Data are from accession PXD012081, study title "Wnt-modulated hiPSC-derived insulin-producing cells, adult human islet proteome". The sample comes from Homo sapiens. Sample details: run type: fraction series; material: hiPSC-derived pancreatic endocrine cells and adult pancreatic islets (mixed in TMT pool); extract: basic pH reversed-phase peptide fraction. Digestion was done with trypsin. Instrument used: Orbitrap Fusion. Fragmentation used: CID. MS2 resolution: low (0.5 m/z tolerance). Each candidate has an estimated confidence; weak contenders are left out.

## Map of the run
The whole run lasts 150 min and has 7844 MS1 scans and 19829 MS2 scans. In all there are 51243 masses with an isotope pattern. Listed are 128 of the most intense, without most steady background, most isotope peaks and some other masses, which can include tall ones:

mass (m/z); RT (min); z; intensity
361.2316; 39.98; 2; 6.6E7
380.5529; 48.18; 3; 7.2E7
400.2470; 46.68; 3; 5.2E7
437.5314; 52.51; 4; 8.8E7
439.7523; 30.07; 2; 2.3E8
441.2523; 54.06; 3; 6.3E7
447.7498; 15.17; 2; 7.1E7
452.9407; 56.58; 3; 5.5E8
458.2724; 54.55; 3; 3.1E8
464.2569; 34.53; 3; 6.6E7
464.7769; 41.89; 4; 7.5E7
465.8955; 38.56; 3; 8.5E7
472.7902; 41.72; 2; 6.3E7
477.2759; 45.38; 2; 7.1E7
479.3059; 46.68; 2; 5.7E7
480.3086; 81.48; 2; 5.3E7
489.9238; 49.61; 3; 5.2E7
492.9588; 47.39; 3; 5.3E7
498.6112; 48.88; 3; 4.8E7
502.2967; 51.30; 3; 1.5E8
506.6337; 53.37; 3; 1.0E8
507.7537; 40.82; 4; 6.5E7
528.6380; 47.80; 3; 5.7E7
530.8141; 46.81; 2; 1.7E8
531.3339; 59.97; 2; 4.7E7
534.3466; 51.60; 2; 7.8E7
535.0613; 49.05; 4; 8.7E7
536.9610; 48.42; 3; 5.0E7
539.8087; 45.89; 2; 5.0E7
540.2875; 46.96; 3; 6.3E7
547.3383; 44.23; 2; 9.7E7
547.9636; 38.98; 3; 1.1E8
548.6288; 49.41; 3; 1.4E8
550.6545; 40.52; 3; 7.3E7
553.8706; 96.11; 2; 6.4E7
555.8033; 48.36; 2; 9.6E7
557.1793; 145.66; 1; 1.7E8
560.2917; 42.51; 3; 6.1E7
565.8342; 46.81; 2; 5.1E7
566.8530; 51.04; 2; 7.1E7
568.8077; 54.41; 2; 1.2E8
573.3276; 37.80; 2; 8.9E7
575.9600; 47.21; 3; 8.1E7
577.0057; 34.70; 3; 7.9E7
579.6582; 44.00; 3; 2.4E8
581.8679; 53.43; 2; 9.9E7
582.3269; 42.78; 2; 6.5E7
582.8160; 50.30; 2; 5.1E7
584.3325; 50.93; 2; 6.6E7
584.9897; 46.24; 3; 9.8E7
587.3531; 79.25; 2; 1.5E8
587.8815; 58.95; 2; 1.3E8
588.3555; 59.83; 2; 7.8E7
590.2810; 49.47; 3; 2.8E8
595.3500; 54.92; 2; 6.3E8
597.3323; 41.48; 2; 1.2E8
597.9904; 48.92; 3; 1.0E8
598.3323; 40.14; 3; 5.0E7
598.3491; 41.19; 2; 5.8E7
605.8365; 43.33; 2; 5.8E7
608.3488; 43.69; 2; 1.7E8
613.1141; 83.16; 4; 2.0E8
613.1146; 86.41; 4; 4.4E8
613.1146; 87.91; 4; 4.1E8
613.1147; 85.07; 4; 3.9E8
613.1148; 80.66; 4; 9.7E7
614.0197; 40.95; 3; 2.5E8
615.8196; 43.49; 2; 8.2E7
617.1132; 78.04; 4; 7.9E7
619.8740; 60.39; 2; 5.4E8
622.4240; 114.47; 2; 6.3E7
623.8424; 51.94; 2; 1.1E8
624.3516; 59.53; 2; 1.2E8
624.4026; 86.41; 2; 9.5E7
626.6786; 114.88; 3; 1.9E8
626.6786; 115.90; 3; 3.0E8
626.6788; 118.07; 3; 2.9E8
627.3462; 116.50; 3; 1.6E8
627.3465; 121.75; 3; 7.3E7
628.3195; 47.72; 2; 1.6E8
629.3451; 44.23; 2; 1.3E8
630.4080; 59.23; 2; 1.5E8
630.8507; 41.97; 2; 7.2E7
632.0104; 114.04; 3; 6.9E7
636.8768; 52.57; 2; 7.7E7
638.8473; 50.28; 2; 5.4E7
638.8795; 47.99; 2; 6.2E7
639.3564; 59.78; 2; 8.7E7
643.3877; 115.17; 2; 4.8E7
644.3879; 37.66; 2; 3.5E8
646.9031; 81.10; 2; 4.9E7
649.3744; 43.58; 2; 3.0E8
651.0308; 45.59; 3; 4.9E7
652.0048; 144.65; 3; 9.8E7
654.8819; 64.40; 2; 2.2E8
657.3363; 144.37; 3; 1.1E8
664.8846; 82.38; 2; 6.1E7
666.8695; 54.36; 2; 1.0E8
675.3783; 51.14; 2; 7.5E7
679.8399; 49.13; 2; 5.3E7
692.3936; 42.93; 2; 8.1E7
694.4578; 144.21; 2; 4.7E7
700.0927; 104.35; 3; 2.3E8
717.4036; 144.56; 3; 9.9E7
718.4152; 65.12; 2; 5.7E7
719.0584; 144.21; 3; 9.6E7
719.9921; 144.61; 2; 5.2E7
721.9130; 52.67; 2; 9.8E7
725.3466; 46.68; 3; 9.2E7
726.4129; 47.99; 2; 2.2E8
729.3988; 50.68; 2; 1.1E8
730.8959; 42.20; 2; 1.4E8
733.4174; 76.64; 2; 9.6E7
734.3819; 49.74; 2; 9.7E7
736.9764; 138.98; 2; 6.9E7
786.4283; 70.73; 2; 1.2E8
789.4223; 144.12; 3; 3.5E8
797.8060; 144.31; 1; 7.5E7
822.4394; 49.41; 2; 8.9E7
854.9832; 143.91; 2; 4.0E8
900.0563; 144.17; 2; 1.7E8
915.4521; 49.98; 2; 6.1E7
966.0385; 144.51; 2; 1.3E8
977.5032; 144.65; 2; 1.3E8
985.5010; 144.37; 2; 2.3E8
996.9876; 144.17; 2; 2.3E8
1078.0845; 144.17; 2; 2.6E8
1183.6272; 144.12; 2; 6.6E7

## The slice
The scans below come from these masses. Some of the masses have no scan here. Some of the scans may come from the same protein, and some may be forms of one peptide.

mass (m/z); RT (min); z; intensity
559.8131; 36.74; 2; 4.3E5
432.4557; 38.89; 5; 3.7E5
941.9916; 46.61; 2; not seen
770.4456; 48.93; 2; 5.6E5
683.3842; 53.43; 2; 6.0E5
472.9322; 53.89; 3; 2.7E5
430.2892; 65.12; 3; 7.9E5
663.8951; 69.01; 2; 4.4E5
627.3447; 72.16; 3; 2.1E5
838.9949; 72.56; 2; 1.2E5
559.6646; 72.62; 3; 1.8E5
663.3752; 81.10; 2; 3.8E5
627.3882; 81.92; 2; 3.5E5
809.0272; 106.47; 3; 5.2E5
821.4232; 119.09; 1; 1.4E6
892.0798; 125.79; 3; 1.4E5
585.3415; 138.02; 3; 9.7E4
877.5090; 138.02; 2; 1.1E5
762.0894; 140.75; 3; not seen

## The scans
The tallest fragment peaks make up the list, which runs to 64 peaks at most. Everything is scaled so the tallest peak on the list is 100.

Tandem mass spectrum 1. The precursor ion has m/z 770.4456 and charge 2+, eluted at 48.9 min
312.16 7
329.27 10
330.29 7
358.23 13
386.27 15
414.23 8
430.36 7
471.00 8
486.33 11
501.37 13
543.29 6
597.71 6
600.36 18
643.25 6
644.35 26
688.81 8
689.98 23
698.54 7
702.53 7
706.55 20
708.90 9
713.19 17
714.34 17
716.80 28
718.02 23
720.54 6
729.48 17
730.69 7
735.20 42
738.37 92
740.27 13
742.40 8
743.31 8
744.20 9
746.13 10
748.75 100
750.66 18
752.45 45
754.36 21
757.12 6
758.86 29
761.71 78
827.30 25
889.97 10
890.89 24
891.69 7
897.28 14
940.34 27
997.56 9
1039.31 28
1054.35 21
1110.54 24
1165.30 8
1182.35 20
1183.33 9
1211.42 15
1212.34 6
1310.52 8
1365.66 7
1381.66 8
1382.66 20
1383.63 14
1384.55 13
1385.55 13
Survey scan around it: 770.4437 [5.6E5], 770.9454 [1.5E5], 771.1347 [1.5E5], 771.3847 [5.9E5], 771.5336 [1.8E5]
Sequence: (+229.16)-QQGGNIIVATPGR
Match probability: 99%
Not ruled out: -
Ion assignments: 761.71 -> prec-18(2+), 1039.31 -> b8, 940.34 -> y9 or b7, 827.30 -> b6, 1110.54 -> b9, 1054.35 -> y11, 1182.35 -> y12, 600.36 -> y6 or b4, 713.19 -> y7, 1211.42 -> b10, 358.23 -> b1, 486.33 -> b2, 1183.33 -> y12 13C, 997.56 -> y10, 1365.66 -> b12, 312.16 -> y3-17, 1212.34 -> b10 13C, 543.29 -> b3

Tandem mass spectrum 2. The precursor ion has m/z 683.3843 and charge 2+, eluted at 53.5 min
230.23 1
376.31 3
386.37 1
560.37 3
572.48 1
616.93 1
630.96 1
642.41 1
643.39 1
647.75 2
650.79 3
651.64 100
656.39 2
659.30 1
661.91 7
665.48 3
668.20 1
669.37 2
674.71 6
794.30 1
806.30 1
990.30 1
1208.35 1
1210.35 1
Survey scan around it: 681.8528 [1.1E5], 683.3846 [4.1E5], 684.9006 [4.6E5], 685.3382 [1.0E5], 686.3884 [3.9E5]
Sequence: (+229.16)-GVWSM(+15.99)PSK(+229.16)
Match probability: 90%
Not ruled out: -
Ion assignments: 560.37 -> y3, 376.31 -> y1, 659.30 -> b4

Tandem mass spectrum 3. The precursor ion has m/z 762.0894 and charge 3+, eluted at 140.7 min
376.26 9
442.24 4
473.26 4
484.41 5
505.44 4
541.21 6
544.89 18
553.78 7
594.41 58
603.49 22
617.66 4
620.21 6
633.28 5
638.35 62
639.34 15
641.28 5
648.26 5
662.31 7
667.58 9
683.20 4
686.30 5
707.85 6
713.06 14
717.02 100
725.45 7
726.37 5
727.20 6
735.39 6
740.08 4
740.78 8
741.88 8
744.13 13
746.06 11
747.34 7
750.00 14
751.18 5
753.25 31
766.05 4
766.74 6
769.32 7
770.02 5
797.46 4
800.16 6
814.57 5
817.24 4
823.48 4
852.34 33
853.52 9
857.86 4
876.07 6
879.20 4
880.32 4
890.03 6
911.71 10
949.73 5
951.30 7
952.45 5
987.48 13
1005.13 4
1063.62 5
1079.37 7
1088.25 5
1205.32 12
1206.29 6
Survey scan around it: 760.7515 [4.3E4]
Sequence: (+229.16)-GNALQYETVQVVDPGPVLR
Match probability: 99%
Not ruled out: -
Ion assignments: 717.02 -> b11(2+), 638.35 -> y6, 594.41 -> b9-18(2+), 852.34 -> y8, 753.25 -> y7, 603.49 -> b9(2+), 639.34 -> y6 13C, 713.06 -> b5, 987.48 -> b7-18, 1205.32 -> b9, 853.52 -> y8 13C, 667.58 -> b10(2+), 951.30 -> y9, 1079.37 -> y10, 541.21 -> y5, 1206.29 -> b9 13C, 620.21 -> y6-18, 952.45 -> y9 13C

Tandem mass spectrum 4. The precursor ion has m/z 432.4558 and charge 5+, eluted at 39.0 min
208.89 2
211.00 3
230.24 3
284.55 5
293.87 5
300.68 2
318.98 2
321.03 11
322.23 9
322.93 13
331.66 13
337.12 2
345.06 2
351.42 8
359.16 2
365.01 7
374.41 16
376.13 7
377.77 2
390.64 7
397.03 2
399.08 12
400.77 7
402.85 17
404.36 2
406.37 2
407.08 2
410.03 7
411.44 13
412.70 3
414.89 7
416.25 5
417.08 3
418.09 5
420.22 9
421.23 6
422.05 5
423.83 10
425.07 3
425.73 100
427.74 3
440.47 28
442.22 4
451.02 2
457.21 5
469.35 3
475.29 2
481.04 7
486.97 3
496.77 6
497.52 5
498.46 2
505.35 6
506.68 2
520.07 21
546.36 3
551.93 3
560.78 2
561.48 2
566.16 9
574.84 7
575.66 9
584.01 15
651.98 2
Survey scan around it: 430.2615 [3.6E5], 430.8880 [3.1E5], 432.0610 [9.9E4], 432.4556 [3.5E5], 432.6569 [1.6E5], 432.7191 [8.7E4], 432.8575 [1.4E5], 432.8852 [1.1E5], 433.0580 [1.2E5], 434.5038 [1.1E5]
Sequence: (+229.16)-ERHQVIQTVHPVEK(+229.16)
Match probability: 99%
Not ruled out: -
Ion assignments: 440.47 -> b5(2+), 520.07 -> y7(2+), 374.41 -> b7(3+), 584.01 -> y8(2+), 351.42 -> y4(2+), 505.35 -> y2

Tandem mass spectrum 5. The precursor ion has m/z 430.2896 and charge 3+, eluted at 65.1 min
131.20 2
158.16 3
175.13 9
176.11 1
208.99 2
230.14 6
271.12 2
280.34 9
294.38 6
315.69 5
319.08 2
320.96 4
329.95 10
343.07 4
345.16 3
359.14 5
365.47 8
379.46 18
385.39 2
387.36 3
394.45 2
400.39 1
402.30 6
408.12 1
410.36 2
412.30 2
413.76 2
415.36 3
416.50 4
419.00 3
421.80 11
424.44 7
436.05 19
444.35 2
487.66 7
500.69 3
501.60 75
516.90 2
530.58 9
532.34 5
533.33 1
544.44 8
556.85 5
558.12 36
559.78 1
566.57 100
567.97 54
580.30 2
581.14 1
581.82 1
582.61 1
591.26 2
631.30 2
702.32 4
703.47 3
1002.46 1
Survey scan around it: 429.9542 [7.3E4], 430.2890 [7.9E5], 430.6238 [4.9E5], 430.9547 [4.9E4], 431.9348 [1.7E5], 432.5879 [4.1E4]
Sequence: (+229.16)-K(+229.16)AVLMIR
Match probability: 99%
Not ruled out: -
Ion assignments: 501.60 -> b5(2+), 558.12 -> b6(2+), 436.05 -> b4(2+), 379.46 -> b3(2+), 329.95 -> b2(2+), 175.13 -> y1, 424.44 -> prec-18(3+), 402.30 -> y3-17, 294.38 -> b1(2+), 532.34 -> y4, 702.32 -> y6, 158.16 -> y1-17, 631.30 -> y5, 533.33 -> y4 13C

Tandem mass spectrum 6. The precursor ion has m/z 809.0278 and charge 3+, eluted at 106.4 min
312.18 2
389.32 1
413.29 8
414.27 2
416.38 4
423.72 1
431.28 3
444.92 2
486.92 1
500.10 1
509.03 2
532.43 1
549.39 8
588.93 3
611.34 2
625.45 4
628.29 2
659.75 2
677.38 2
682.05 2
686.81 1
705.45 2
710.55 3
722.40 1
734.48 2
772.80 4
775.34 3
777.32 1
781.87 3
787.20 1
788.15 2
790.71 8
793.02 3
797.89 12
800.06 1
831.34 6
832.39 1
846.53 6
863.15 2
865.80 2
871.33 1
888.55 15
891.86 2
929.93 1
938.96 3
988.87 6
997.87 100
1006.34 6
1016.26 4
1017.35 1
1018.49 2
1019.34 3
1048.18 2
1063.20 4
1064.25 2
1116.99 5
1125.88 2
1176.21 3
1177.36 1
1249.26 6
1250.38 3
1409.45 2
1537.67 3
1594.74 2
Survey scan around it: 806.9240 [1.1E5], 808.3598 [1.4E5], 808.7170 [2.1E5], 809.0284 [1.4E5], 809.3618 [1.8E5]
Sequence: (+229.16)-ADPDFAC(+57.02)GWC(+57.02)QGPGQC(+57.02)TLR
Match probability: 99%
Not ruled out: -
Ion assignments: 888.55 -> y8, 797.89 -> b12(2+), 549.39 -> y4, 831.34 -> y7, 1006.34 -> b7, 1116.99 -> b18-18(2+), 625.45 -> b9(2+), 1016.26 -> y9, 710.55 -> y12(2+), 588.93 -> y10(2+), 775.34 -> b5, 938.96 -> b15(2+), 1537.67 -> b11, 628.29 -> b4, 509.03 -> y9(2+), 705.45 -> b10(2+), 832.39 -> y7 13C, 1017.35 -> y9 13C

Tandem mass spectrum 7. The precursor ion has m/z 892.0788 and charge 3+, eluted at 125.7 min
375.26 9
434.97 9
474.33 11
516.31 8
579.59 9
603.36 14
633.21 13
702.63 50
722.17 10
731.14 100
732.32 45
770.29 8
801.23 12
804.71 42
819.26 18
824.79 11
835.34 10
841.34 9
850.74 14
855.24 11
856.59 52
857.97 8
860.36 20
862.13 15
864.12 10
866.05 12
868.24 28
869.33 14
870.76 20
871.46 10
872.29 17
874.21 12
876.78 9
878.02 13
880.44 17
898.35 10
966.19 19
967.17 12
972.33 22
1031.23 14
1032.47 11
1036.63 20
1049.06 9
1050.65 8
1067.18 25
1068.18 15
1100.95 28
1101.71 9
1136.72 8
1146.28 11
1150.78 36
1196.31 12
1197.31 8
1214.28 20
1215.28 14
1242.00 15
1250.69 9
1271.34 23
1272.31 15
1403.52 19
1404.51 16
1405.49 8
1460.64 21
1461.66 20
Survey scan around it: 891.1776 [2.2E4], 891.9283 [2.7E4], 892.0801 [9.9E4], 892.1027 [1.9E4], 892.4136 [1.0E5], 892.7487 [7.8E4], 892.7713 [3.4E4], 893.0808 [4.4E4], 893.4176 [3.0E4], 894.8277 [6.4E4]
Sequence: (+229.16)-DC(+57.02)QVSFTFGPC(+57.02)DYHQEVSLR
Match probability: 99%
Not ruled out: -
Ion assignments: 731.14 -> y6, 702.63 -> y11(2+), 732.32 -> y6 13C, 804.71 -> y13(2+), 1150.78 -> b17(2+), 868.24 -> y7, 1100.95 -> b16(2+), 1067.18 -> b7, 1271.34 -> b9, 972.33 -> b14(2+) or y16(2+), 1460.64 -> y12, 1214.28 -> b8, 1461.66 -> y12 13C, 1036.63 -> b15(2+), 1403.52 -> y11, 966.19 -> b6, 819.26 -> b5, 1404.51 -> y11 13C, 1272.31 -> b9 13C, 1068.18 -> b7 13C, 869.33 -> y7 13C, 1215.28 -> b8 13C, 1031.23 -> y8, 633.21 -> b3, 801.23 -> b5-18, 967.17 -> b6 13C, 1196.31 -> b8-18, 1146.28 -> y9, 375.26 -> y3, 1250.69 -> b19(2+), 1197.31 -> b8-18 13C, 516.31 -> y8(2+)

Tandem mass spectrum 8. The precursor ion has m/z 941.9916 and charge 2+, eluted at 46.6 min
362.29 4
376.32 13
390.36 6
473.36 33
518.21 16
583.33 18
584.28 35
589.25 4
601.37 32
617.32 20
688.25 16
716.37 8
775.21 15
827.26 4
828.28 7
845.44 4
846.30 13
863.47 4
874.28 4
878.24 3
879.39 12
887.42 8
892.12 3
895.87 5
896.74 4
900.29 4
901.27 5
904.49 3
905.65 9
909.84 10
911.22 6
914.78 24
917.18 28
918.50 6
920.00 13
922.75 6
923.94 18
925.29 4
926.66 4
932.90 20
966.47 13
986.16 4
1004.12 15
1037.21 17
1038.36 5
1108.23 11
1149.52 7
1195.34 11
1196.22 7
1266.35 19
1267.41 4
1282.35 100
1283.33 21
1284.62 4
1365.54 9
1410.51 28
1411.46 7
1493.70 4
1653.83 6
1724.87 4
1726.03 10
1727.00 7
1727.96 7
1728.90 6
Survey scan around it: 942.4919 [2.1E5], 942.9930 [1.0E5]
Sequence: (+229.16)-C(+57.02)QVASAASYDQPK(+229.16)
Match probability: 99%
Not ruled out: -
Ion assignments: 1282.35 -> b10, 584.28 -> y3-17, 473.36 -> y2, 601.37 -> y3, 917.18 -> b7, 1410.51 -> b11, 1283.33 -> b10 13C, 617.32 -> b3, 932.90 -> prec-18(2+), 1266.35 -> y10, 583.33 -> y3-18, 1037.21 -> y7, 518.21 -> b2, 688.25 -> b4, 775.21 -> b5, 966.47 -> y6, 376.32 -> y1, 846.30 -> b6, 879.39 -> y5, 1108.23 -> y8, 1195.34 -> y9, 1365.54 -> y11, 716.37 -> y4, 1196.22 -> y9 13C, 1411.46 -> b11 13C, 828.28 -> b6-18, 1149.52 -> b9-18, 1038.36 -> y7 13C, 589.25 -> a3, 900.29 -> b7-17, 1493.70 -> y12, 1267.41 -> y10 13C

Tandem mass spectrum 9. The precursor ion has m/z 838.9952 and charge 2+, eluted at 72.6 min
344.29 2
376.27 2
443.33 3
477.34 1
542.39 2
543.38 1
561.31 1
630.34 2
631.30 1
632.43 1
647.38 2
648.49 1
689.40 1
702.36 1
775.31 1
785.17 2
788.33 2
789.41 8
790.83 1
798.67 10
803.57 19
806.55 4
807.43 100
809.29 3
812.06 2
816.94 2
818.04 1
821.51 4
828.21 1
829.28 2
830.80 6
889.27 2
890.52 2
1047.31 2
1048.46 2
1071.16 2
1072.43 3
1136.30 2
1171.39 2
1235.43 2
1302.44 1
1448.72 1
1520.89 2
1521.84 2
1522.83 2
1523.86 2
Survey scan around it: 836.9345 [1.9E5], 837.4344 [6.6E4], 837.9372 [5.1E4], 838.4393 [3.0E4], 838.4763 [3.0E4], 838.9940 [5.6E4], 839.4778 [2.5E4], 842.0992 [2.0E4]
Sequence: (+229.16)-NVVM(+15.99)VNQGLTK(+229.16)
Match probability: 90%
Not ruled out: -
Ion assignments: 830.80 -> prec-17(2+), 443.33 -> b2, 542.39 -> b3, 788.33 -> b5, 543.38 -> b3 13C

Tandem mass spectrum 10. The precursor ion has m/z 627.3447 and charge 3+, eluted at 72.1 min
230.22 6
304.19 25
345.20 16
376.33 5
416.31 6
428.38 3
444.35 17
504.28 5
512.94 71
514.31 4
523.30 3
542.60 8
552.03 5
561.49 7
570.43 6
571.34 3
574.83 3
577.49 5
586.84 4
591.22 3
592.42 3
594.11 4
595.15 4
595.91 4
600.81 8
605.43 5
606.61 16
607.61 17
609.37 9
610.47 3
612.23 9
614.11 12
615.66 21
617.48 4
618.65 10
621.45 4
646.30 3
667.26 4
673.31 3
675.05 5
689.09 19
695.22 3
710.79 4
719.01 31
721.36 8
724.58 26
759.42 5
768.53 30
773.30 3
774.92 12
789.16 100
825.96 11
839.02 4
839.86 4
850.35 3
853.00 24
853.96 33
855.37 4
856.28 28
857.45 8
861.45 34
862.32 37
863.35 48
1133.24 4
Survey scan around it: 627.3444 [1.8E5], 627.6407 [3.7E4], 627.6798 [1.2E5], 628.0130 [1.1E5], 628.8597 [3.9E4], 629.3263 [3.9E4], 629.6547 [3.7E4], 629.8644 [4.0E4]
Sequence: (+229.16)-DVPSLDK(+229.16)YAEER
Match probability: 99%
Not ruled out: -
Ion assignments: 789.16 -> b10(2+), 512.94 -> y6(2+) or y11(3+), 853.96 -> b11(2+), 719.01 -> y10(2+), 768.53 -> y11(2+), 856.28 -> b6, 724.58 -> b9(2+), 304.19 -> y2, 689.09 -> b8(2+), 444.35 -> b2, 607.61 -> b7(2+), 345.20 -> b1, 857.45 -> b6 13C, 570.43 -> y7(2+), 504.28 -> y4, 667.26 -> y5, 523.30 -> b3-18

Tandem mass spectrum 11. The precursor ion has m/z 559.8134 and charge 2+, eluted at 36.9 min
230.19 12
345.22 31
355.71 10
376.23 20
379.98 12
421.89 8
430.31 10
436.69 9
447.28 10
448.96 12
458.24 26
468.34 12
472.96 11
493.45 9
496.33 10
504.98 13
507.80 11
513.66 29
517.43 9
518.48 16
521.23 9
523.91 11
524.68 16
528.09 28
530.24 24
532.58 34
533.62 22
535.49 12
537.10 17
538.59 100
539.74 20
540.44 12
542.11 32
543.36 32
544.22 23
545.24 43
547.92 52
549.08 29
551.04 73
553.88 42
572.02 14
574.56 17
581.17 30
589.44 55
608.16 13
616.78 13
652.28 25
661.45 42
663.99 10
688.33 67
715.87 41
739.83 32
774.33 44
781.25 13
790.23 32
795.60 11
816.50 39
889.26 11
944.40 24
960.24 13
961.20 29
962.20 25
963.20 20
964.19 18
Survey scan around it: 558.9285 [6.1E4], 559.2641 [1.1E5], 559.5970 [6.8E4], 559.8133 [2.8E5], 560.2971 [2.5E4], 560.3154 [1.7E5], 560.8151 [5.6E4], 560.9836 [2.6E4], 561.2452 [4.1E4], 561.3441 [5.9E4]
Sequence: (+229.16)-DIMVQQR
Match probability: 99%
Not ruled out: -
Ion assignments: 551.04 -> prec-18(2+), 688.33 -> b4, 589.44 -> b3, 774.33 -> y6, 661.45 -> y5, 816.50 -> b5, 345.22 -> b1, 458.24 -> b2, 944.40 -> b6, 530.24 -> y4, 430.31 -> a2

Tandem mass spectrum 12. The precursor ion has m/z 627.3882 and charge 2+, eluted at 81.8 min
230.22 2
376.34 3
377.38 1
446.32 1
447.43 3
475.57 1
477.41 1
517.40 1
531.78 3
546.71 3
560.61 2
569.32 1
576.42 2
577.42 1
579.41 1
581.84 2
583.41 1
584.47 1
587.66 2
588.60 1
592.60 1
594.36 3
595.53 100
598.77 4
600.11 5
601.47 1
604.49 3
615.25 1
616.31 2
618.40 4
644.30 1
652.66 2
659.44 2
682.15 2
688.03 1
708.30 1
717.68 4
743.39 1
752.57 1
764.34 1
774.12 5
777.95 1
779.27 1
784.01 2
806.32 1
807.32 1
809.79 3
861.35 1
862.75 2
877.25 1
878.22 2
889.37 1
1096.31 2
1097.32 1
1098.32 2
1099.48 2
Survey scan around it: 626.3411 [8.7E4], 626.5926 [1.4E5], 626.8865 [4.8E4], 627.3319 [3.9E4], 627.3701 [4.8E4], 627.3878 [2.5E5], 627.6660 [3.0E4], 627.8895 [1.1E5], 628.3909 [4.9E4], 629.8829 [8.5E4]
Sequence: (+229.16)-AM(+15.99)FLVAK(+229.16)
Match probability: 99%
Not ruled out: -
Ion assignments: 595.53 -> b3, 376.34 -> y1, 447.43 -> y2, 546.71 -> y3

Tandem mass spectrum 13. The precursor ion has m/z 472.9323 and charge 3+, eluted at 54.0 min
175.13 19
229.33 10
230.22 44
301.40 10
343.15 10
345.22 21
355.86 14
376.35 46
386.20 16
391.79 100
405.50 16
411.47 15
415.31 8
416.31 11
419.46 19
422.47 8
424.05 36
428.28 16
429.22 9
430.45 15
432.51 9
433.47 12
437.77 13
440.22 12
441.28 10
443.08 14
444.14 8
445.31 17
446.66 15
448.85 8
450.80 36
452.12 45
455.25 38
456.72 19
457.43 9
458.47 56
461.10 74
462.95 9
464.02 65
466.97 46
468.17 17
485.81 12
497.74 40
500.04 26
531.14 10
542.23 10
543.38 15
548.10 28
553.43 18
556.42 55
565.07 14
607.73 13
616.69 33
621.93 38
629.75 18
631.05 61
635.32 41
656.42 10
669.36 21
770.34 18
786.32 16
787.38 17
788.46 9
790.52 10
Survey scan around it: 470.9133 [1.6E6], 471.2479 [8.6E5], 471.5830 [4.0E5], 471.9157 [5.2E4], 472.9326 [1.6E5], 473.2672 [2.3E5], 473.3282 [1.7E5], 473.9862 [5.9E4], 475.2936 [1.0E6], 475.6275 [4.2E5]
Sequence: (+229.16)-ARLPDSELMR
Match probability: 99%
Not ruled out: -
Ion assignments: 391.79 -> b5(2+), 556.42 -> b8(2+), 466.97 -> prec-18(3+), 635.32 -> y5, 621.93 -> b9(2+), 424.05 -> y7(2+), 500.04 -> b7(2+), 175.13 -> y1, 229.33 -> b2(2+), 457.43 -> b2

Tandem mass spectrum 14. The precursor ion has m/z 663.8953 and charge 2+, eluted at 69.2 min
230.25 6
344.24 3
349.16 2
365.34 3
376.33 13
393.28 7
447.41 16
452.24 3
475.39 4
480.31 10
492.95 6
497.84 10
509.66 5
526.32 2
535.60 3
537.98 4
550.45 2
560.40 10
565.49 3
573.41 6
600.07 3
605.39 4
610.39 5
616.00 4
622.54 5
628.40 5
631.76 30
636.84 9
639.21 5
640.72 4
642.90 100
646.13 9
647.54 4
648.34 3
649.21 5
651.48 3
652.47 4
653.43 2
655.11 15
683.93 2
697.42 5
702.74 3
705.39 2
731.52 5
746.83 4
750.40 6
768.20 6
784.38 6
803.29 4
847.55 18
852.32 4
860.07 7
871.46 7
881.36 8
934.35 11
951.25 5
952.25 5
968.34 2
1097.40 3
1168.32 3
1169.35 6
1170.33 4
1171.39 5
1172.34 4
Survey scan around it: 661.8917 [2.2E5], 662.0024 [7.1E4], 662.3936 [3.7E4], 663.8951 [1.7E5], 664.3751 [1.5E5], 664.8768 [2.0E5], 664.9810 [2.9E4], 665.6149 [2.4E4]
Sequence: (+229.16)-YSPQFVK(+229.16)
Match probability: 99%
Not ruled out: -
Ion assignments: 847.55 -> y5, 655.11 -> prec-18(2+), 376.33 -> y1, 560.40 -> b3-17, 480.31 -> b2, 393.28 -> b1, 750.40 -> y4, 622.54 -> y3, 605.39 -> y3-17, 475.39 -> y2, 452.24 -> a2, 365.34 -> a1, 705.39 -> b4

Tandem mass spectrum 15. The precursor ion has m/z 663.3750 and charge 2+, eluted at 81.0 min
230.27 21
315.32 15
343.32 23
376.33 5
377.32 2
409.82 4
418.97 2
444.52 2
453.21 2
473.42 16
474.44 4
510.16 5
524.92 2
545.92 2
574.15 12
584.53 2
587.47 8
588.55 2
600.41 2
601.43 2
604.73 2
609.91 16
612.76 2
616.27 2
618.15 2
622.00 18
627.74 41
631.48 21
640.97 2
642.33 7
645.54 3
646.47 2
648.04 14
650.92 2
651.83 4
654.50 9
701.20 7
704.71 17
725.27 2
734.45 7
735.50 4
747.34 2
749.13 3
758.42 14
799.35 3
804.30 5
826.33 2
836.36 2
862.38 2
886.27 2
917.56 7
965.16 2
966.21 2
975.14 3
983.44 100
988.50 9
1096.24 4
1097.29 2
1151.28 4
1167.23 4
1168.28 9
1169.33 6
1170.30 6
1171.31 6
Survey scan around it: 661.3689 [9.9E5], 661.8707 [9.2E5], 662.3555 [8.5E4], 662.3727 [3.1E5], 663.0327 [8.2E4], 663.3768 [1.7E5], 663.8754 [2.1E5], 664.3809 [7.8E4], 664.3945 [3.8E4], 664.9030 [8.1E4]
Sequence: (+229.16)-LPSGYGLAYR
Match probability: 99%
Not ruled out: -
Ion assignments: 983.44 -> y9, 343.32 -> b1, 315.32 -> a1, 988.50 -> b8, 654.50 -> prec-18(2+), 917.56 -> b7, 804.30 -> b6, 799.35 -> y7, 747.34 -> b5, 886.27 -> y8

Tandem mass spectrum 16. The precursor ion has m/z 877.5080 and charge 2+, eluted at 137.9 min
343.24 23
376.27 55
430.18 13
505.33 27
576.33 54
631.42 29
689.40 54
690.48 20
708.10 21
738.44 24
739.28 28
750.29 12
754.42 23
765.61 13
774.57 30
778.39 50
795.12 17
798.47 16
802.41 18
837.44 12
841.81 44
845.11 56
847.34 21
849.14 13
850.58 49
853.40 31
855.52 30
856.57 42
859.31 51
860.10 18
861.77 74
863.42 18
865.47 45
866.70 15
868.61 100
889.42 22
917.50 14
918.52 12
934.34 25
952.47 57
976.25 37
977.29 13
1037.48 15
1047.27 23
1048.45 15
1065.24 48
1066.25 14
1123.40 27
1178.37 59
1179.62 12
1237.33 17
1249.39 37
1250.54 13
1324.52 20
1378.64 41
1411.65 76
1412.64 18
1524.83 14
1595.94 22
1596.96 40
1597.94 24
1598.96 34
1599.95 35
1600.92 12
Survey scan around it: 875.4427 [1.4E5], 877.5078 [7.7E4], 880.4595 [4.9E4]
Sequence: (+229.16)-ISSNFSSIIAEK(+229.16)
Match probability: 99%
Not ruled out: -
Ion assignments: 868.61 -> prec-18(2+), 1411.65 -> y11, 952.47 -> b7, 376.27 -> y1, 576.33 -> y3, 689.40 -> y4, 778.39 -> b5, 865.47 -> b6, 1378.64 -> b11, 631.42 -> b4, 505.33 -> y2, 934.34 -> b7-18, 343.24 -> b1, 889.42 -> y6, 847.34 -> b6-18, 1324.52 -> y10, 690.48 -> y4 13C, 1412.64 -> y11 13C, 802.41 -> y5, 1037.48 -> a8, 430.18 -> b2, 837.44 -> a6, 750.29 -> a5

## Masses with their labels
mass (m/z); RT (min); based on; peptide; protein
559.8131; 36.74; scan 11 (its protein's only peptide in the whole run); (+229.16)-DIMVQQR; DHX38 (rests on one peptide)
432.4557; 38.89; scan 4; (+229.16)-ERHQVIQTVHPVEK(+229.16); ADNP
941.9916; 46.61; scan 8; (+229.16)-C(+57.02)QVASAASYDQPK(+229.16); ANAPC5
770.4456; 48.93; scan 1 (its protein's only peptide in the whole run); (+229.16)-QQGGNIIVATPGR; DDX55 (rests on one peptide)
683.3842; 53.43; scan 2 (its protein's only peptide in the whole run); (+229.16)-GVWSM(+15.99)PSK(+229.16); ABHD10 (rests on one peptide)
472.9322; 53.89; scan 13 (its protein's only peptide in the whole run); (+229.16)-ARLPDSELMR; ZFYVE27 (rests on one peptide)
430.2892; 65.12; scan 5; (+229.16)-K(+229.16)AVLMIR; CTNNA1 (or a close relative)
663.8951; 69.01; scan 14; (+229.16)-YSPQFVK(+229.16); GLT8D1
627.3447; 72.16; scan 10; (+229.16)-DVPSLDK(+229.16)YAEER; GTF2H4
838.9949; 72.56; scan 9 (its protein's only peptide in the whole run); (+229.16)-NVVM(+15.99)VNQGLTK(+229.16); CCNB1 (rests on one peptide)
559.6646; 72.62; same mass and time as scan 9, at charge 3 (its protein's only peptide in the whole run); (+229.16)-NVVM(+15.99)VNQGLTK(+229.16); CCNB1 (rests on one peptide)
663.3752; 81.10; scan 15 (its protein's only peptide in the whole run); (+229.16)-LPSGYGLAYR; DLK1 (rests on one peptide)
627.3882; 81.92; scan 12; (+229.16)-AM(+15.99)FLVAK(+229.16); ANAPC5
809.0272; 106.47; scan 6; (+229.16)-ADPDFAC(+57.02)GWC(+57.02)QGPGQC(+57.02)TLR; PLXNA4
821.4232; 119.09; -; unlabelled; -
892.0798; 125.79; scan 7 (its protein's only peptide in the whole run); (+229.16)-DC(+57.02)QVSFTFGPC(+57.02)DYHQEVSLR; KCTD6 (rests on one peptide)
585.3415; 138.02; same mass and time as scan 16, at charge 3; (+229.16)-ISSNFSSIIAEK(+229.16); MED12
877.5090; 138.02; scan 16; (+229.16)-ISSNFSSIIAEK(+229.16); MED12
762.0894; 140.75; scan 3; (+229.16)-GNALQYETVQVVDPGPVLR; PLXNA4

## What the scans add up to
- Scans 3 and 6: 2 peptides of Plexin-A4 (PLXNA4, Q9HCM2). These scans cover residues 465-483 and 817-835 of its 1894 residues.
- Scans 8 and 12: 2 peptides of Anaphase-promoting complex subunit 5 (ANAPC5, Q9UJX4). These scans cover residues 663-682 of its 755 residues.